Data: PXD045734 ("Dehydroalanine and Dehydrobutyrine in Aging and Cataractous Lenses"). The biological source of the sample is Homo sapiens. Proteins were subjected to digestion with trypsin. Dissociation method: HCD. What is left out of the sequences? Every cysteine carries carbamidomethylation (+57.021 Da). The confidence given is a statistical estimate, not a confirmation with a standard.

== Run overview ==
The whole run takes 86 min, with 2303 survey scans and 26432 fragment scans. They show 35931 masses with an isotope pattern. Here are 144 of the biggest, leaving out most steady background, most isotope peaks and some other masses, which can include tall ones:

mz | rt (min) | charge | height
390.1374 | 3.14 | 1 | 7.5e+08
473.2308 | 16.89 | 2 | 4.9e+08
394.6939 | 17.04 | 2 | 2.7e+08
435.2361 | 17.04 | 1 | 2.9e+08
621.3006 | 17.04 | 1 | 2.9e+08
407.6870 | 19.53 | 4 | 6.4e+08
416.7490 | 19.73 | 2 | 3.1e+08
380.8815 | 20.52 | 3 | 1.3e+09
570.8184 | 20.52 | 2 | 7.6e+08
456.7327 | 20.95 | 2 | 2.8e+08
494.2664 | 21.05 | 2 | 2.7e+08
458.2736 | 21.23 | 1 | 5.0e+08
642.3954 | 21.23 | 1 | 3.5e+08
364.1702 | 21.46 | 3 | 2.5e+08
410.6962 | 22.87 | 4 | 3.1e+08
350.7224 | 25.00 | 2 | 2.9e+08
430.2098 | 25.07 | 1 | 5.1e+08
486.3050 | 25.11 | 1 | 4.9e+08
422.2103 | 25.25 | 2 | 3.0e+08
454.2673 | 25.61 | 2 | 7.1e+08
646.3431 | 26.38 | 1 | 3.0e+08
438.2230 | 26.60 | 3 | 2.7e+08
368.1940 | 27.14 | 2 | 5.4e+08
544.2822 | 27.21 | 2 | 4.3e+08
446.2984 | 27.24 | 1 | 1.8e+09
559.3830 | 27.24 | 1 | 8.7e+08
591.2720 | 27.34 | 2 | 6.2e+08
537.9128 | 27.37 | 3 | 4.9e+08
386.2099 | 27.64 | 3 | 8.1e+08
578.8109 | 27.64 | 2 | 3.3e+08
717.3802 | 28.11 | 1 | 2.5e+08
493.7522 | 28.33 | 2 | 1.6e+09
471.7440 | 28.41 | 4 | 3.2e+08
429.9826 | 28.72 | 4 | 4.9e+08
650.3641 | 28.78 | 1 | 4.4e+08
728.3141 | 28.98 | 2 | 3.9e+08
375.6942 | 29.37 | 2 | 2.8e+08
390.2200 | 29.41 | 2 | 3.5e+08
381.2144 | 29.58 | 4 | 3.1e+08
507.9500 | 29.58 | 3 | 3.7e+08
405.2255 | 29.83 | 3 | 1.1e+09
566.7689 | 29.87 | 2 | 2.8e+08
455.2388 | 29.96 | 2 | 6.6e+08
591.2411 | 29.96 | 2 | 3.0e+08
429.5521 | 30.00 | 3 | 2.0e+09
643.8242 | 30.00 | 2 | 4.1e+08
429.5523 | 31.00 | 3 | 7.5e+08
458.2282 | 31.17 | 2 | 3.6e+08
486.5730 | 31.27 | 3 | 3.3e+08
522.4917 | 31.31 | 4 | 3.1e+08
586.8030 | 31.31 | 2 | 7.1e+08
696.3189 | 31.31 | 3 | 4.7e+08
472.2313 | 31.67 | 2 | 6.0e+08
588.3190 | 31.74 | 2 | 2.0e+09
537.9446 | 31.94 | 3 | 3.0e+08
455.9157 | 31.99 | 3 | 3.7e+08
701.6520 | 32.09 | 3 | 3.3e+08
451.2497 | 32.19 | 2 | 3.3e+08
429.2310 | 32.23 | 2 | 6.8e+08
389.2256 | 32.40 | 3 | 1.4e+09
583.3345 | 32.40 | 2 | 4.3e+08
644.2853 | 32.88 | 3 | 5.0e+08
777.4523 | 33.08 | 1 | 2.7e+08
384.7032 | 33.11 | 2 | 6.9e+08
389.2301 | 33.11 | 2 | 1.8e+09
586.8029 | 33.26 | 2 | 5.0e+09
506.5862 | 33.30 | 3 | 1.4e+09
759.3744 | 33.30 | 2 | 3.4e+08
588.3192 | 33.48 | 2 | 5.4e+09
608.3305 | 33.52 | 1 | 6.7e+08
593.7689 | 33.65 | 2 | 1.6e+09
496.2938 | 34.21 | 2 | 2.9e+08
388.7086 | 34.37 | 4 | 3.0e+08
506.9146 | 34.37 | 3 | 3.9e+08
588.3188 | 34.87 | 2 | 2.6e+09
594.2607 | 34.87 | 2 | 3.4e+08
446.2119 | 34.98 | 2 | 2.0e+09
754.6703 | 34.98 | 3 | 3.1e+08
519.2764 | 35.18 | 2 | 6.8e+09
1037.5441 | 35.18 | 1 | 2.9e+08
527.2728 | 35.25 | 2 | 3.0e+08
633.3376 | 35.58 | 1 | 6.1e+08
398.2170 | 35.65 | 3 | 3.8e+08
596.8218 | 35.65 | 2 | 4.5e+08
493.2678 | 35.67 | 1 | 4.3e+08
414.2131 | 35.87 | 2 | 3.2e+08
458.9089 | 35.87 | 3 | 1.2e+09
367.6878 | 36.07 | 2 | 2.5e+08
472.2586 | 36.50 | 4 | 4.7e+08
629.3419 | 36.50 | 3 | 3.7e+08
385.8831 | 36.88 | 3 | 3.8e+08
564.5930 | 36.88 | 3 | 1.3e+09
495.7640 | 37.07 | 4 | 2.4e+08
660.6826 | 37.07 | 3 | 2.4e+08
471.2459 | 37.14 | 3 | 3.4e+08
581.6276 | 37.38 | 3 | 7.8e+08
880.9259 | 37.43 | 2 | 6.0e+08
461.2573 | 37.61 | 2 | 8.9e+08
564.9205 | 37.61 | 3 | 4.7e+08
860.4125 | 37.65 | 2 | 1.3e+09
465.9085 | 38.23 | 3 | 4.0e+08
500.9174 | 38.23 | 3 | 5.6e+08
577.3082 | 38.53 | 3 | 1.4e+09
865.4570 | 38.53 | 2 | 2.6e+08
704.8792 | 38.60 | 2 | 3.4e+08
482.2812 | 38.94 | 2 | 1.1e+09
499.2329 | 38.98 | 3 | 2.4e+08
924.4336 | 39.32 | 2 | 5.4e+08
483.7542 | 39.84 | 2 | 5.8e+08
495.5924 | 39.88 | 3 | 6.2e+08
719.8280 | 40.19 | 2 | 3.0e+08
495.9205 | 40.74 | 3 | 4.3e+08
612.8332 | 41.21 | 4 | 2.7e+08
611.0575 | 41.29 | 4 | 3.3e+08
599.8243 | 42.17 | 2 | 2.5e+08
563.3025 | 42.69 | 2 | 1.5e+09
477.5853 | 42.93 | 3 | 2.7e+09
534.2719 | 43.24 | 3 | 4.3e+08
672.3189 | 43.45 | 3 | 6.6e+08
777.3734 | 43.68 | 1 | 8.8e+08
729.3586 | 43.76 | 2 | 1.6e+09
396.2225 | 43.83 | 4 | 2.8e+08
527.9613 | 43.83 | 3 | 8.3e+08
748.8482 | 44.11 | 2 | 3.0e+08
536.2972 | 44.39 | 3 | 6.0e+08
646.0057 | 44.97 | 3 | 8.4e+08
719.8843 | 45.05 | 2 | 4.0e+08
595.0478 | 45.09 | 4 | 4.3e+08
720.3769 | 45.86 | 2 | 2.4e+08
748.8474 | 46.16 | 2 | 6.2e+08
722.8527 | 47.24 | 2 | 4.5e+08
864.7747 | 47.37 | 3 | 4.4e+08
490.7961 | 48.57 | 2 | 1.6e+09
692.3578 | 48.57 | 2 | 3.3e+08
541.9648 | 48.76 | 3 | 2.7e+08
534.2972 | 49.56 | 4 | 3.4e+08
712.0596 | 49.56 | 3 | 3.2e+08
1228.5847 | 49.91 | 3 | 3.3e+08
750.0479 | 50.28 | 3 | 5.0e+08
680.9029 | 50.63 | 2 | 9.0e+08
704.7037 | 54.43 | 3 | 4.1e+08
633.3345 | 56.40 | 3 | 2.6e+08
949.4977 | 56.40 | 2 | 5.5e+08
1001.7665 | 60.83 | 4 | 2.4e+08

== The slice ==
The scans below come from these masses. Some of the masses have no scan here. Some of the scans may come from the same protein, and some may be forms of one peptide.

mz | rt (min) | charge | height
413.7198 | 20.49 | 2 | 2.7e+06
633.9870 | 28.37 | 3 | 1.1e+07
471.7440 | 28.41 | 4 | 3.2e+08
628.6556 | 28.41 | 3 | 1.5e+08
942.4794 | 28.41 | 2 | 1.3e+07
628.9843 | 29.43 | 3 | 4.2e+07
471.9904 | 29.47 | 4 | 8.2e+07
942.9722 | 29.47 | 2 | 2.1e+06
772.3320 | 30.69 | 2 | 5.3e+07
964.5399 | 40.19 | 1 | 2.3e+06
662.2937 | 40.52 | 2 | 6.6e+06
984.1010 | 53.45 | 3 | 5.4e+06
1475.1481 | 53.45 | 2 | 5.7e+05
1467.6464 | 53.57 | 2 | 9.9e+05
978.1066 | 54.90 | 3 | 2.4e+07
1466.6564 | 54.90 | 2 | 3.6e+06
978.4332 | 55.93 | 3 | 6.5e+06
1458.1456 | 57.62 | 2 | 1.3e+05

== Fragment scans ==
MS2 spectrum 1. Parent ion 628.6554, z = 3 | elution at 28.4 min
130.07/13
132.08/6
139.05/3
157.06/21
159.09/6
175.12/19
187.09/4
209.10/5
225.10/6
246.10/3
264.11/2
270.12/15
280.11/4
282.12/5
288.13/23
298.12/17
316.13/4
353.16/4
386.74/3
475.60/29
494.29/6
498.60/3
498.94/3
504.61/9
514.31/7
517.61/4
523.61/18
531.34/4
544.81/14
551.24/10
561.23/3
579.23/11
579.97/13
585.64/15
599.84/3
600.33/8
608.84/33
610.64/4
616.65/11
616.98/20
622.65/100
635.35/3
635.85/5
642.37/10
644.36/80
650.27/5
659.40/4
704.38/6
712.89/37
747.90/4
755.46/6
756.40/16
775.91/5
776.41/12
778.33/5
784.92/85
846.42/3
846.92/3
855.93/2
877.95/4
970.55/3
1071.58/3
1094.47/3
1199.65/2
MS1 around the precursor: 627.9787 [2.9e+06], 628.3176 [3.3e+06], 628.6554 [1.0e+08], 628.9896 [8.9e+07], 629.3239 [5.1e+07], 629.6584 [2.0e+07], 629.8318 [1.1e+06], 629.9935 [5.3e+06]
What it could be:
#1 EWGSHAQTSQIQSIRR (99%)
Source protein: Beta-crystallin A3 (CRYBA1, P05813)
Annotation:
* 159.09 = imm. W
* 175.12 = y1
* 209.10 = internal HA
* 225.10 = internal SH
* 264.11 = internal GSH-18
* 282.12 = internal GSH
* 288.13 = a2
* 298.12 = b2-18
* 316.13 = b2
* 353.16 = internal GSHA
* 386.74 = y6^2+
* 494.29 = y8^2+
* 504.61 = y13^3+
* 514.31 = y4-17
* 523.61 = y14^3+
* 531.34 = y4
* 544.81 = y9^2+
* 579.23 = b5-18
* 585.64 = y15^3+
* 599.84 = y10-18^2+
* 600.33 = y10-17^2+
* 608.84 = y10^2+
* 622.65 = parent-18^3+
* 635.35 = y11-18^2+
* 635.85 = y11-17^2+
* 642.37 = y5-17
* 644.36 = y11^2+
* 650.27 = b6-18
* 659.40 = y5
* 704.38 = y12-17^2+
* 712.89 = y12^2+
* 747.90 = y13-17^2+
* 755.46 = y6-17
* 756.40 = y13^2+
* 775.91 = y14-18^2+
* 776.41 = y14-17^2+
* 778.33 = b7-18
* 784.92 = y14^2+
* 846.42 = b15-18^2+
* 846.92 = b15-17^2+
* 877.95 = y15^2+
* 970.55 = y8-17
* 1071.58 = y9-17
* 1094.47 = b10-18
* 1199.65 = y10-17

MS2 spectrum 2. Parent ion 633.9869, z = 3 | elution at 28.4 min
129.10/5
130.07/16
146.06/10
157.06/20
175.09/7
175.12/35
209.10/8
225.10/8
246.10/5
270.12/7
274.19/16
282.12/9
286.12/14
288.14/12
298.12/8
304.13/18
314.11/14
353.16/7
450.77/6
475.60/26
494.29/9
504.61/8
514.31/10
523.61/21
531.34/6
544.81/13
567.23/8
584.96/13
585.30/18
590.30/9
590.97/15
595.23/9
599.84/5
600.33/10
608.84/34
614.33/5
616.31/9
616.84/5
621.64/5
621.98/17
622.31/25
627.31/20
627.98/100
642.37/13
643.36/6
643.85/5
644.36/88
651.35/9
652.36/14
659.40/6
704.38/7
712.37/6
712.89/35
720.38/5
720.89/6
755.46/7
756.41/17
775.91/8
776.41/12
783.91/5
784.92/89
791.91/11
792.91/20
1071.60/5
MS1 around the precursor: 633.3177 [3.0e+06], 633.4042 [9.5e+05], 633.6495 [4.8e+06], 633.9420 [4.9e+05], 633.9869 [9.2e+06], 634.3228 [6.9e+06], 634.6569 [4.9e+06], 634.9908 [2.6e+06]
Relative to scan 1, the neutral mass is about 15.99 Da heavier. Shared peaks include scan 1's y9^2+, y10^2+, y11^2+, y12^2+, y13^2+, y13^3+, y14^2+ and y14^3+. Shifted by that mass, divided by the ion's charge: scan 1's y15^3+ to 590.97.
What it could be:
#1 EW[Oxidation]GSHAQTSQIQSIRR (70%)
Source protein: Beta-crystallin A3 (CRYBA1, P05813), if the peptide is right
Annotation:
* 175.12 = y1
* 209.10 = internal HA
* 225.10 = internal SH
* 282.12 = internal GSH
* 298.12 = b5-18^2+
* 304.13 = a2
* 314.11 = b2-18
* 353.16 = internal GSHA
* 450.77 = y7^2+
* 494.29 = y8^2+
* 504.61 = y13^3+
* 514.31 = y4-17
* 523.61 = y14^3+
* 531.34 = y4
* 544.81 = y9^2+
* 590.97 = y15^3+
* 595.23 = b5-18
* 599.84 = y10-18^2+
* 600.33 = y10-17^2+
* 608.84 = y10^2+
* 627.98 = parent-18^3+
* 642.37 = y5-17
* 644.36 = y11^2+
* 659.40 = y5
* 704.38 = y12-17^2+
* 712.89 = y12^2+
* 755.46 = y6-17
* 756.41 = y13^2+
* 775.91 = y14-18^2+
* 776.41 = y14-17^2+
* 784.92 = y14^2+
* 1071.60 = y9-17

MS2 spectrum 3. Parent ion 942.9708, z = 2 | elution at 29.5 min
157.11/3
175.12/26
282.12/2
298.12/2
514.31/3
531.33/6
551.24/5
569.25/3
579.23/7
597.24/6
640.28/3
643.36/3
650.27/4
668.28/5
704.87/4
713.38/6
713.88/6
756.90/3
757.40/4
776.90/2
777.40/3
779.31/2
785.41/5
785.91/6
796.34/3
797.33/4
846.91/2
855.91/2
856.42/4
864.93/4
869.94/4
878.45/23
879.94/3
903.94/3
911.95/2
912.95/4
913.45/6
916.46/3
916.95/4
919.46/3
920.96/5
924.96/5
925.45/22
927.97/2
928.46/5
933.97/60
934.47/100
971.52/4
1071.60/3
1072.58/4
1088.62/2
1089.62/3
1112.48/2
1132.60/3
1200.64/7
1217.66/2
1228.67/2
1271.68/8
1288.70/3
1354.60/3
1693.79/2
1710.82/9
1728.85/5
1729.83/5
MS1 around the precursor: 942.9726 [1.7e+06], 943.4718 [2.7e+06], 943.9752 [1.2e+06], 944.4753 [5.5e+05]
Against scan 1, this peptide measures about 0.98 Da heavier. The peaks in common include scan 1's y1 and y4. Shifted by that mass, divided by the ion's charge: scan 1's y12^2+ to 713.38, y13^2+ to 756.90, y14^2+ to 785.41, y15^2+ to 878.45.
What it could be:
#1 EWGSHAQTSQIQ[Deamidated]SIRR (98%)
Source protein: Beta-crystallin A3 (CRYBA1, P05813)
Annotation:
* 157.11 = y1-18
* 175.12 = y1
* 282.12 = internal GSH
* 298.12 = b2-18
* 514.31 = y4-17
* 531.33 = y4
* 569.25 = a5
* 579.23 = b5-18
* 597.24 = b5
* 640.28 = a6
* 643.36 = y5-17
* 650.27 = b6-18
* 668.28 = b6
* 704.87 = y12-17^2+
* 713.38 = y12^2+
* 713.88 = y12^2+ 13C
* 756.90 = y13^2+
* 757.40 = y13^2+ 13C
* 776.90 = y14-17^2+
* 777.40 = y14-17^2+ 13C
* 779.31 = b7-17
* 785.41 = y14^2+
* 785.91 = y14^2+ 13C
* 796.34 = b7
* 846.91 = b15-18^2+
* 855.91 = b15^2+
* 856.42 = b15^2+ 13C
* 869.94 = y15-17^2+
* 878.45 = y15^2+
* 933.97 = parent-18^2+
* 934.47 = parent-17^2+
* 971.52 = y8-17
* 1072.58 = y9-17
* 1112.48 = b10
* 1200.64 = y10-17
* 1217.66 = y10
* 1271.68 = y11-17
* 1288.70 = y11
* 1354.60 = b12
* 1693.79 = b15-17
* 1710.82 = b15

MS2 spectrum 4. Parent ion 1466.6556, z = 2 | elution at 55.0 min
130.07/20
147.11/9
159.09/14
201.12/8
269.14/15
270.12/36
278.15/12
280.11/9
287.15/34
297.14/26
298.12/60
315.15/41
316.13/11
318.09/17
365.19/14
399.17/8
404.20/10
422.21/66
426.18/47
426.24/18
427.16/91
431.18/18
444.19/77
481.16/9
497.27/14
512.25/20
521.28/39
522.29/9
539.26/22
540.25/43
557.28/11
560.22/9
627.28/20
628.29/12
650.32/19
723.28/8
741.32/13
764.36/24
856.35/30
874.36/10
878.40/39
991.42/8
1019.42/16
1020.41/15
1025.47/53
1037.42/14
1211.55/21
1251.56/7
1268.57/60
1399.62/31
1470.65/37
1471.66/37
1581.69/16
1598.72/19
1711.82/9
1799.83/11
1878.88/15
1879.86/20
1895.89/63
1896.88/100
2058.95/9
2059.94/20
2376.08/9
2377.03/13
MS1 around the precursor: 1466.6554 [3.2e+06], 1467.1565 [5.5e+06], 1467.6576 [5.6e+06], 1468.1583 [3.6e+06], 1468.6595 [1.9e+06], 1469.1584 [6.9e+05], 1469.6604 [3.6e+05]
What it could be:
#1 QWEISDDYPSLQAMGWFNNEVGSMK (99%)
Source protein: Beta-crystallin A3 (CRYBA1, P05813)
Annotation:
* 147.11 = y1
* 159.09 = imm. W
* 201.12 = internal IS
* 278.15 = y2
* 287.15 = a2
* 297.14 = b2-18
* 298.12 = b2-17
* 315.15 = b2
* 316.13 = internal WE
* 318.09 = internal SDD
* 365.19 = y3
* 404.20 = y4-18
* 422.21 = y4
* 426.18 = b3-18
* 426.24 = internal PSLQ
* 427.16 = b3-17
* 431.18 = internal ISDD
* 444.19 = b3
* 481.16 = internal SDDY
* 497.27 = internal PSLQA
* 521.28 = y5
* 539.26 = b4-18
* 540.25 = b4-17
* 627.28 = b5-17
* 650.32 = y6
* 741.32 = b6-18
* 764.36 = y7
* 856.35 = b7-18
* 874.36 = b7
* 878.40 = y8
* 1019.42 = b8-18
* 1020.41 = b8-17
* 1025.47 = y9
* 1037.42 = b8
* 1211.55 = y10
* 1251.56 = y11-17
* 1268.57 = y11
* 1399.62 = y12
* 1470.65 = y13
* 1471.66 = y13 13C
* 1581.69 = y14-17
* 1598.72 = y14
* 1711.82 = y15
* 1878.88 = y17-17
* 1879.86 = y17-17 13C
* 1895.89 = y17
* 1896.88 = y17 13C
* 2058.95 = y18
* 2059.94 = y18 13C

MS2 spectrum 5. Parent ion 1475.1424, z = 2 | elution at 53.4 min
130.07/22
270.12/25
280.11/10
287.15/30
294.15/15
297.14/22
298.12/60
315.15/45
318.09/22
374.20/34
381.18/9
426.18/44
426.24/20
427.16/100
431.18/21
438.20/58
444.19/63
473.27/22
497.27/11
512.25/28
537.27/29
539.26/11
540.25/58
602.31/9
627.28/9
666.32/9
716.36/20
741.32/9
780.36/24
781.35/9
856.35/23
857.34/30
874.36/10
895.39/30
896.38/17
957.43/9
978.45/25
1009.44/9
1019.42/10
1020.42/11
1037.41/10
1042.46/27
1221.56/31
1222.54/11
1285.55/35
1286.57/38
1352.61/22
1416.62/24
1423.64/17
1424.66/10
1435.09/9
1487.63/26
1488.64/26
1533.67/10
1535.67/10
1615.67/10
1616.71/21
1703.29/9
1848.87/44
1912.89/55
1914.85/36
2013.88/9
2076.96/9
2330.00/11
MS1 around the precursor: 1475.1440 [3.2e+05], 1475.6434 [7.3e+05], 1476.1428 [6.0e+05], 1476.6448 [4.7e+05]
Relative to scan 4, this peptide measures about 16.97 Da heavier. Recurring here: scan 4's b2, b3, b7 and b8. Shifted by that mass: scan 4's y8 to 895.39, y9 to 1042.46, y11 to 1285.55, y12 to 1416.62, y13 to 1487.63.
What it could be:
#1 QWEISDDYPSLQAMGWFN[Deamidated]NEVGSM[Oxidation]K (75%)
#2 QWEISDDYPSLQAMGWFNN[Deamidated]EVGSM[Oxidation]K (20%)
Too few site-determining ions to place the modification firmly.
Source protein: Beta-crystallin A3 (CRYBA1, P05813)
Annotation, assuming the first:
* 287.15 = a2
* 294.15 = y2
* 297.14 = b2-18
* 298.12 = b2-17
* 315.15 = b2
* 318.09 = internal SDD
* 374.20 = y4-64
* 381.18 = y3
* 426.18 = b3-18
* 426.24 = internal PSLQ
* 427.16 = b3-17
* 431.18 = internal ISDD
* 438.20 = y4
* 444.19 = b3
* 473.27 = y5-64
* 497.27 = internal PSLQA
* 537.27 = y5
* 539.26 = b4-18
* 540.25 = b4-17
* 602.31 = y6-64
* 627.28 = b5-17
* 666.32 = y6
* 716.36 = y7-64
* 741.32 = b6-18
* 780.36 = y7
* 856.35 = b7-18
* 857.34 = b7-17
* 874.36 = b7
* 895.39 = y8
* 978.45 = y9-64
* 1009.44 = a8
* 1019.42 = b8-18
* 1020.42 = b8-18 13C
* 1037.41 = b8
* 1042.46 = y9
* 1221.56 = y11-64
* 1285.55 = y11
* 1286.57 = y11 13C
* 1352.61 = y12-64
* 1416.62 = y12
* 1423.64 = y13-64
* 1487.63 = y13
* 1488.64 = y13 13C
* 1533.67 = b13
* 1615.67 = y14
* 1848.87 = y17-64
* 1912.89 = y17

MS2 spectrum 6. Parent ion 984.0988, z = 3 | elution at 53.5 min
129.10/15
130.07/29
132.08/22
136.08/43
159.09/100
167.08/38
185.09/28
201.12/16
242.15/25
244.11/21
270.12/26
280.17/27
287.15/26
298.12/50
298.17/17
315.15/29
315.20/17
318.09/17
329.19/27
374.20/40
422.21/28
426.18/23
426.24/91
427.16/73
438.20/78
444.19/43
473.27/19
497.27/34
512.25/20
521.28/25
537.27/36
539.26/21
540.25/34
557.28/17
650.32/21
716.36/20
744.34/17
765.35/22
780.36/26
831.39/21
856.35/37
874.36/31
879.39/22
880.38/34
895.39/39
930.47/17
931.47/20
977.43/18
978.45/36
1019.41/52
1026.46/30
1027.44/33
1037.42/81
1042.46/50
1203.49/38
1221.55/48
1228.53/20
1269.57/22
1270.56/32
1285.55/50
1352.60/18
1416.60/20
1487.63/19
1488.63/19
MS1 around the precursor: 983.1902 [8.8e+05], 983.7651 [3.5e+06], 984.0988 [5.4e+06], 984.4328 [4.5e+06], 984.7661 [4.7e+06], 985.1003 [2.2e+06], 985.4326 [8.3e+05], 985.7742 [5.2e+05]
What it could be:
#1 QWEISDDYPSLQAMGWFN[Deamidated]NEVGSM[Oxidation]K at M+1 (90%)
Source protein: Beta-crystallin A3 (CRYBA1, P05813)
Annotation:
* 129.10 = y1-18
* 136.08 = imm. Y
* 159.09 = imm. W
* 167.08 = internal PS-18
* 185.09 = internal PS
* 201.12 = internal IS
* 242.15 = internal LQ
* 244.11 = internal GW
* 287.15 = a2
* 298.12 = b2-17
* 315.15 = b2
* 318.09 = internal SDD
* 374.20 = y4-64
* 426.18 = b3-18
* 426.24 = internal PSLQ
* 427.16 = b3-17
* 438.20 = y4
* 444.19 = b3
* 473.27 = y5-64
* 497.27 = internal PSLQA
* 537.27 = y5
* 539.26 = b4-18
* 540.25 = b4-17
* 716.36 = y7-64
* 780.36 = y7
* 831.39 = y8-64
* 856.35 = b7-18
* 874.36 = b7
* 895.39 = y8
* 978.45 = y9-64
* 1019.41 = b8-18
* 1037.42 = b8
* 1042.46 = y9
* 1203.49 = b10-18
* 1228.53 = y10
* 1285.55 = y11
* 1352.60 = y12-64
* 1416.60 = y12
* 1487.63 = y13
* 1488.63 = y13 13C

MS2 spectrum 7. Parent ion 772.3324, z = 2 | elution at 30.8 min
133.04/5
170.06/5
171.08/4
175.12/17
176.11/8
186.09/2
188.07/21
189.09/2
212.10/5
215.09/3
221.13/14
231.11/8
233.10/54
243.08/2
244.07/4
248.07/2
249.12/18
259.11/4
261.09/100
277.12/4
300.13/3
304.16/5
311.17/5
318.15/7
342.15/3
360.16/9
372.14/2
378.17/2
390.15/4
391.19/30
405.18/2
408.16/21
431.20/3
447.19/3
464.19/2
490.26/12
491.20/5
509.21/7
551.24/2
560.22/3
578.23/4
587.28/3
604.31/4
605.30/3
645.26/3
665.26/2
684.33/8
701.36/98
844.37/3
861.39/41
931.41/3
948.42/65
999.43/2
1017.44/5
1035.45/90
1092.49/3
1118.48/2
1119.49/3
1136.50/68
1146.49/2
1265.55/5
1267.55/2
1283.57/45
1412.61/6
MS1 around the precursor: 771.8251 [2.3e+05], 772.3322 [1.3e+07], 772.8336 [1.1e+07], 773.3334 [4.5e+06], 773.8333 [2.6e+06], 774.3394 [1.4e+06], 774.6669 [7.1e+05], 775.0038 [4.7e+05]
What it could be:
#1 MEFTSSCPNVSER (99%)
Source protein: Beta-crystallin A3 (CRYBA1, P05813)
Annotation:
* 133.04 = imm. C(cam)
* 171.08 = internal TS-18
* 175.12 = y1
* 189.09 = internal TS
* 212.10 = internal PN
* 221.13 = internal FT-28
* 231.11 = internal FT-18
* 233.10 = a2
* 243.08 = b2-18
* 248.07 = internal SC
* 249.12 = internal FT
* 259.11 = internal EF-18
* 261.09 = b2
* 277.12 = internal EF
* 304.16 = y2
* 311.17 = internal PNV
* 360.16 = internal EFT-18
* 372.14 = internal CPN
* 378.17 = internal EFT
* 390.15 = b3-18
* 391.19 = y3
* 408.16 = b3
* 431.20 = y7^2+
* 490.26 = y4
* 491.20 = b4-18
* 509.21 = b4
* 578.23 = b5-18
* 587.28 = y5-17
* 604.31 = y5
* 665.26 = b6-18
* 684.33 = y6-17
* 701.36 = y6
* 844.37 = y7-17
* 861.39 = y7
* 948.42 = y8
* 1017.44 = y9-18
* 1035.45 = y9
* 1118.48 = y10-18
* 1119.49 = y10-18 13C
* 1136.50 = y10
* 1265.55 = y11-18
* 1283.57 = y11
* 1412.61 = y12

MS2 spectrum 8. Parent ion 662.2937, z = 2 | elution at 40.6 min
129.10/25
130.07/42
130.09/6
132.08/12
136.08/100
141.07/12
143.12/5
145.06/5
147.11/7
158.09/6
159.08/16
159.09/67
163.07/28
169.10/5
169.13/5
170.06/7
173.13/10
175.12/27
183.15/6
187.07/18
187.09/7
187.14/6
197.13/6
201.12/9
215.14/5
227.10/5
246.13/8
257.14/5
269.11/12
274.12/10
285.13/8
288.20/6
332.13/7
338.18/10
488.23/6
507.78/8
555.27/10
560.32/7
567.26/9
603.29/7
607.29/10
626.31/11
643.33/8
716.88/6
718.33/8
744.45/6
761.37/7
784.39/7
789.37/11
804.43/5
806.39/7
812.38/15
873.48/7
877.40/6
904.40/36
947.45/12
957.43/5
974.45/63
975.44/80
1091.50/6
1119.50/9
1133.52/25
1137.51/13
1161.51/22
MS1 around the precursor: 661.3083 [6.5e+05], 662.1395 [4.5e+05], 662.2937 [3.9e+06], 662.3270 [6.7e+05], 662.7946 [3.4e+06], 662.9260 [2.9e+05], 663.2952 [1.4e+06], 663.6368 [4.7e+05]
What it could be:
#1 GEYPRWDAWSG (99%)
Source protein: Beta-crystallin A3 (CRYBA1, P05813)
Annotation:
* 136.08 = imm. Y
* 145.06 = y2-18
* 159.08 = a2
* 159.09 = imm. W
* 163.07 = y2
* 187.07 = b2
* 246.13 = internal WS-28
* 274.12 = internal WS
* 332.13 = b3-18
* 488.23 = b8^2+
* 555.27 = internal PRWD
* 603.29 = b5
* 626.31 = internal PRWDA
* 761.37 = a6
* 789.37 = b6
* 812.38 = internal PRWDAW
* 877.40 = y7
* 904.40 = b7
* 957.43 = b8-18
* 974.45 = y8
* 975.44 = b8
* 1119.50 = y9-18
* 1133.52 = a9
* 1137.51 = y9
* 1161.51 = b9

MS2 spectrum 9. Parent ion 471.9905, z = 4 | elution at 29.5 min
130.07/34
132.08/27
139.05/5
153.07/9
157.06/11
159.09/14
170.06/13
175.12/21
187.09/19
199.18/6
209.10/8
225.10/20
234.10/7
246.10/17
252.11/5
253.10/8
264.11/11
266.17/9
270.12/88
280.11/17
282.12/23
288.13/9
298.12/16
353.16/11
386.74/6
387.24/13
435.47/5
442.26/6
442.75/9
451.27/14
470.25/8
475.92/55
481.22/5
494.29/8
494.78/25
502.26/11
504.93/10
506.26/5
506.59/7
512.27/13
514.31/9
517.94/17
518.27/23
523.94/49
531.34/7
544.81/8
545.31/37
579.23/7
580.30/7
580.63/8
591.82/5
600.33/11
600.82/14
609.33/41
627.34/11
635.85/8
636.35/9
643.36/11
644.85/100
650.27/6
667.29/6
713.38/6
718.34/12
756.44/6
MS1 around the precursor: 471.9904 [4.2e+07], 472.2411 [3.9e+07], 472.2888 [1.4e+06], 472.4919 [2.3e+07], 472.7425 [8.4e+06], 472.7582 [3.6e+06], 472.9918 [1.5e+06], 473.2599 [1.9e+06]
The same neutral mass as scan 3, at another charge and at about the same time. The peaks in common include scan 3's y1, y4 and y12^2+.
What it could be:
#1 EWGSHAQTSQIQ[Deamidated]SIRR (95%)
Source protein: Beta-crystallin A3 (CRYBA1, P05813)
Annotation:
* 159.09 = imm. W
* 175.12 = y1
* 209.10 = internal HA
* 225.10 = internal SH
* 264.11 = internal GSH-18
* 266.17 = y4^2+
* 282.12 = internal GSH
* 288.13 = a2
* 298.12 = b2-18
* 353.16 = internal GSHA
* 387.24 = y6^2+
* 442.26 = y7-18^2+
* 442.75 = y7-17^2+
* 451.27 = y7^2+
* 475.92 = y12^3+
* 494.78 = y8^2+
* 504.93 = y13^3+
* 514.31 = y4-17
* 523.94 = y14^3+
* 531.34 = y4
* 545.31 = y9^2+
* 579.23 = b5-18
* 600.33 = y10-18^2+
* 600.82 = y10-17^2+
* 609.33 = y10^2+
* 635.85 = y11-18^2+
* 636.35 = y11-18^2+ 13C
* 643.36 = y5-17
* 644.85 = y11^2+
* 650.27 = b6-18
* 713.38 = y12^2+
* 756.44 = y6-17

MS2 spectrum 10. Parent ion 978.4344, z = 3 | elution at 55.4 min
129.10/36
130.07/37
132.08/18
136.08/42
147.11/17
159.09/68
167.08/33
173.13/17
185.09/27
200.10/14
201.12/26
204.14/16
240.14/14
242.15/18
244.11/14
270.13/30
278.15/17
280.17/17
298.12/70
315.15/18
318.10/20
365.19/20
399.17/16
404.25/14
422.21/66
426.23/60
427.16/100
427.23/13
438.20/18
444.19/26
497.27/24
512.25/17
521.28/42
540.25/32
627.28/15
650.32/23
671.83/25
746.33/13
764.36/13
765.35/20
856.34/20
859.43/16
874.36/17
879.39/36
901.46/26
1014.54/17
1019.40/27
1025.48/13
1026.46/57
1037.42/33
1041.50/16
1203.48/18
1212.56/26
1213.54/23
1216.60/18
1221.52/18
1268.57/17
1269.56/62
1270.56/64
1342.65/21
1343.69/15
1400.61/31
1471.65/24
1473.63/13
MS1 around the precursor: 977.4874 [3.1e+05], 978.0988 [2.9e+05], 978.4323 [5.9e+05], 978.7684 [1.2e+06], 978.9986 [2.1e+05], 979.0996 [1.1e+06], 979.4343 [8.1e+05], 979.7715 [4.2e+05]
Against scan 4, the neutral mass is about 0.98 Da heavier. The peaks in common include scan 4's b8, y1, y2, y3, y4, y5, y6 and y7. Shifted by that mass: that scan's y8 to 879.39, y9 to 1026.46, y10 to 1212.56, y11 to 1269.56, y12 to 1400.61.
What it could be:
#1 QWEISDDYPSLQAMGWFN[Deamidated]NEVGSMK (65%)
#2 QWEISDDYPSLQAMGWFNN[Deamidated]EVGSMK (30%)
Too few site-determining ions to place the modification firmly.
Source protein: Beta-crystallin A3 (CRYBA1, P05813)
Annotation, assuming the first:
* 129.10 = y1-18
* 136.08 = imm. Y
* 147.11 = y1
* 159.09 = imm. W
* 167.08 = internal PS-18
* 173.13 = internal IS-28
* 185.09 = internal PS
* 200.10 = internal QA
* 201.12 = internal IS
* 242.15 = internal LQ
* 278.15 = y2
* 298.12 = b2-17
* 315.15 = b2
* 318.10 = internal SDD
* 365.19 = y3
* 422.21 = y4
* 426.23 = internal PSLQ
* 427.16 = b3-17
* 444.19 = b3
* 497.27 = internal PSLQA
* 521.28 = y5
* 540.25 = b4-17
* 627.28 = b5-17
* 650.32 = y6
* 764.36 = y7
* 856.34 = b7-18
* 874.36 = b7
* 879.39 = y8
* 1019.40 = b8-18
* 1026.46 = y9
* 1037.42 = b8
* 1203.48 = b10-18
* 1212.56 = y10
* 1221.52 = b10
* 1269.56 = y11
* 1270.56 = y11 13C
* 1400.61 = y12
* 1471.65 = y13

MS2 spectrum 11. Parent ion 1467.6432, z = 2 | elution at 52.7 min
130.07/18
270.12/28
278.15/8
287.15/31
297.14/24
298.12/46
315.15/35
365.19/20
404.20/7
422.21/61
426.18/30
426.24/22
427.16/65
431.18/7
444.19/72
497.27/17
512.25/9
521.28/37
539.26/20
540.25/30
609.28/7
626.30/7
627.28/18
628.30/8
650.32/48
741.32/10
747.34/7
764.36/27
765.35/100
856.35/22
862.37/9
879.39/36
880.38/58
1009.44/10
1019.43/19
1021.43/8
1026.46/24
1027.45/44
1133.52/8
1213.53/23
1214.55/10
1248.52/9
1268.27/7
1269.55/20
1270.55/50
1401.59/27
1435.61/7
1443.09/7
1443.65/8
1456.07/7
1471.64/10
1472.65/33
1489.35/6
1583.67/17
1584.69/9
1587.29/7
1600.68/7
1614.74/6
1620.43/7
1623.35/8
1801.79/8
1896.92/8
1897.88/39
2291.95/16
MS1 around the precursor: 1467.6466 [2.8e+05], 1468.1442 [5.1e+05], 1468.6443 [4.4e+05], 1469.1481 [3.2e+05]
Against scan 4, this peptide measures about 1.98 Da heavier. Shared peaks include scan 4's b2, b3, y2, y3, y4, y5 and y6. Moved by the same mass: scan 4's y8 to 880.38, y9 to 1027.45, y10 to 1213.53, y11 to 1270.55, y12 to 1401.59.
What it could be:
#1 QWEISDDYPSLQAMGWFN[Deamidated]N[Deamidated]EVGSMK (95%)
Source protein: Beta-crystallin A3 (CRYBA1, P05813)
Annotation:
* 278.15 = y2
* 287.15 = a2
* 297.14 = b2-18
* 298.12 = b2-17
* 315.15 = b2
* 365.19 = y3
* 404.20 = y4-18
* 422.21 = y4
* 426.18 = b3-18
* 426.24 = internal PSLQ
* 427.16 = b3-17
* 431.18 = internal ISDD
* 444.19 = b3
* 497.27 = internal PSLQA
* 521.28 = y5
* 539.26 = b4-18
* 540.25 = b4-17
* 626.30 = b5-18
* 627.28 = b5-17
* 650.32 = y6
* 741.32 = b6-18
* 747.34 = y7-18
* 765.35 = y7
* 856.35 = b7-18
* 862.37 = y8-18
* 880.38 = y8
* 1009.44 = y9-18
* 1027.45 = y9
* 1213.53 = y10
* 1270.55 = y11
* 1401.59 = y12
* 1583.67 = y14-17
* 1600.68 = y14

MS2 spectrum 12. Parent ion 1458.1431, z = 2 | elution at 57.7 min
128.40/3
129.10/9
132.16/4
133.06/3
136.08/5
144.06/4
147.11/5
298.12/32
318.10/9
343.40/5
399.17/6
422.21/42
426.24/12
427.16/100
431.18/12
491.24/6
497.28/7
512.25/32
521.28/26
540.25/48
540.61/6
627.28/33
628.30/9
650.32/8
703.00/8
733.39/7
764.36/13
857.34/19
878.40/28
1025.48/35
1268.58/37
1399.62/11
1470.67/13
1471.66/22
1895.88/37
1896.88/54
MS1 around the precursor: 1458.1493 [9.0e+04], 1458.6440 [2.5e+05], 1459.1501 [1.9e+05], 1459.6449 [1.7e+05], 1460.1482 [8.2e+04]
Compared with scan 4, the neutral mass is about 17.03 Da lighter. The peaks in common include scan 4's y6, y7, y8, y9, y11, y12, y13 and y17. Shifted by that mass: scan 4's b2 to 298.12, b3 to 427.16, b7 to 857.34.
What it could be:
#1 [Gln->pyro-Glu]-QWEISDDYPSLQAMGWFNNEVGSMK (99%)
Source protein: Beta-crystallin A3 (CRYBA1, P05813)
Annotation:
* 129.10 = y1-18
* 136.08 = imm. Y
* 147.11 = y1
* 298.12 = b2
* 318.10 = internal SDD
* 399.17 = a3
* 422.21 = y4
* 426.24 = internal PSLQ
* 427.16 = b3
* 431.18 = internal ISDD
* 497.28 = internal PSLQA
* 512.25 = a4
* 521.28 = y5
* 540.25 = b4
* 627.28 = b5
* 650.32 = y6
* 764.36 = y7
* 857.34 = b7
* 878.40 = y8
* 1025.48 = y9
* 1268.58 = y11
* 1399.62 = y12
* 1470.67 = y13
* 1471.66 = y13 13C
* 1895.88 = y17
* 1896.88 = y17 13C

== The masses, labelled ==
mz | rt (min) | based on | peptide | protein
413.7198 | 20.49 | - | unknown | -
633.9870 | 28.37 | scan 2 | EW[Oxidation]GSHAQTSQIQSIRR (uncertain) | CRYBA1, if the peptide is right
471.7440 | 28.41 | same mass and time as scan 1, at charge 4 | EWGSHAQTSQIQSIRR | CRYBA1
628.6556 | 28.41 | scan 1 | EWGSHAQTSQIQSIRR | CRYBA1
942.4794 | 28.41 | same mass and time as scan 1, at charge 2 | EWGSHAQTSQIQSIRR | CRYBA1
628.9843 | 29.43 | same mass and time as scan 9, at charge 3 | EWGSHAQTSQIQ[Deamidated]SIRR | CRYBA1
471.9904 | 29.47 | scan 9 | EWGSHAQTSQIQ[Deamidated]SIRR | CRYBA1
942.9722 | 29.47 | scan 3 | EWGSHAQTSQIQ[Deamidated]SIRR | CRYBA1
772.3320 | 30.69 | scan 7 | MEFTSSCPNVSER | CRYBA1
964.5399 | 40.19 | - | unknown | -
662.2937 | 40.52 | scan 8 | GEYPRWDAWSG | CRYBA1
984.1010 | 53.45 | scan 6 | QWEISDDYPSLQAMGWFN[Deamidated]NEVGSM[Oxidation]K at M+1 | CRYBA1
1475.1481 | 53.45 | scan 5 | QWEISDDYPSLQAMGWFN[Deamidated]NEVGSM[Oxidation]K (site uncertain) | CRYBA1
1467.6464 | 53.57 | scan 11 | QWEISDDYPSLQAMGWFN[Deamidated]N[Deamidated]EVGSMK | CRYBA1
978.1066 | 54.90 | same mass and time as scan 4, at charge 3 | QWEISDDYPSLQAMGWFNNEVGSMK | CRYBA1
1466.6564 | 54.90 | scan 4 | QWEISDDYPSLQAMGWFNNEVGSMK | CRYBA1
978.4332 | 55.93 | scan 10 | QWEISDDYPSLQAMGWFN[Deamidated]NEVGSMK (site uncertain) | CRYBA1
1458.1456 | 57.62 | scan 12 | [Gln->pyro-Glu]-QWEISDDYPSLQAMGWFNNEVGSMK | CRYBA1

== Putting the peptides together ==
- Scans 1, 3, 4, 5, 6, 7, 8, 9, 10, 11 and 12: 4 peptides of Beta-crystallin A3 (CRYBA1, P05813). These scans cover residues 46-58, 91-101, 138-162 and 197-212 of its 215 residues. Scan 2 may belong here too.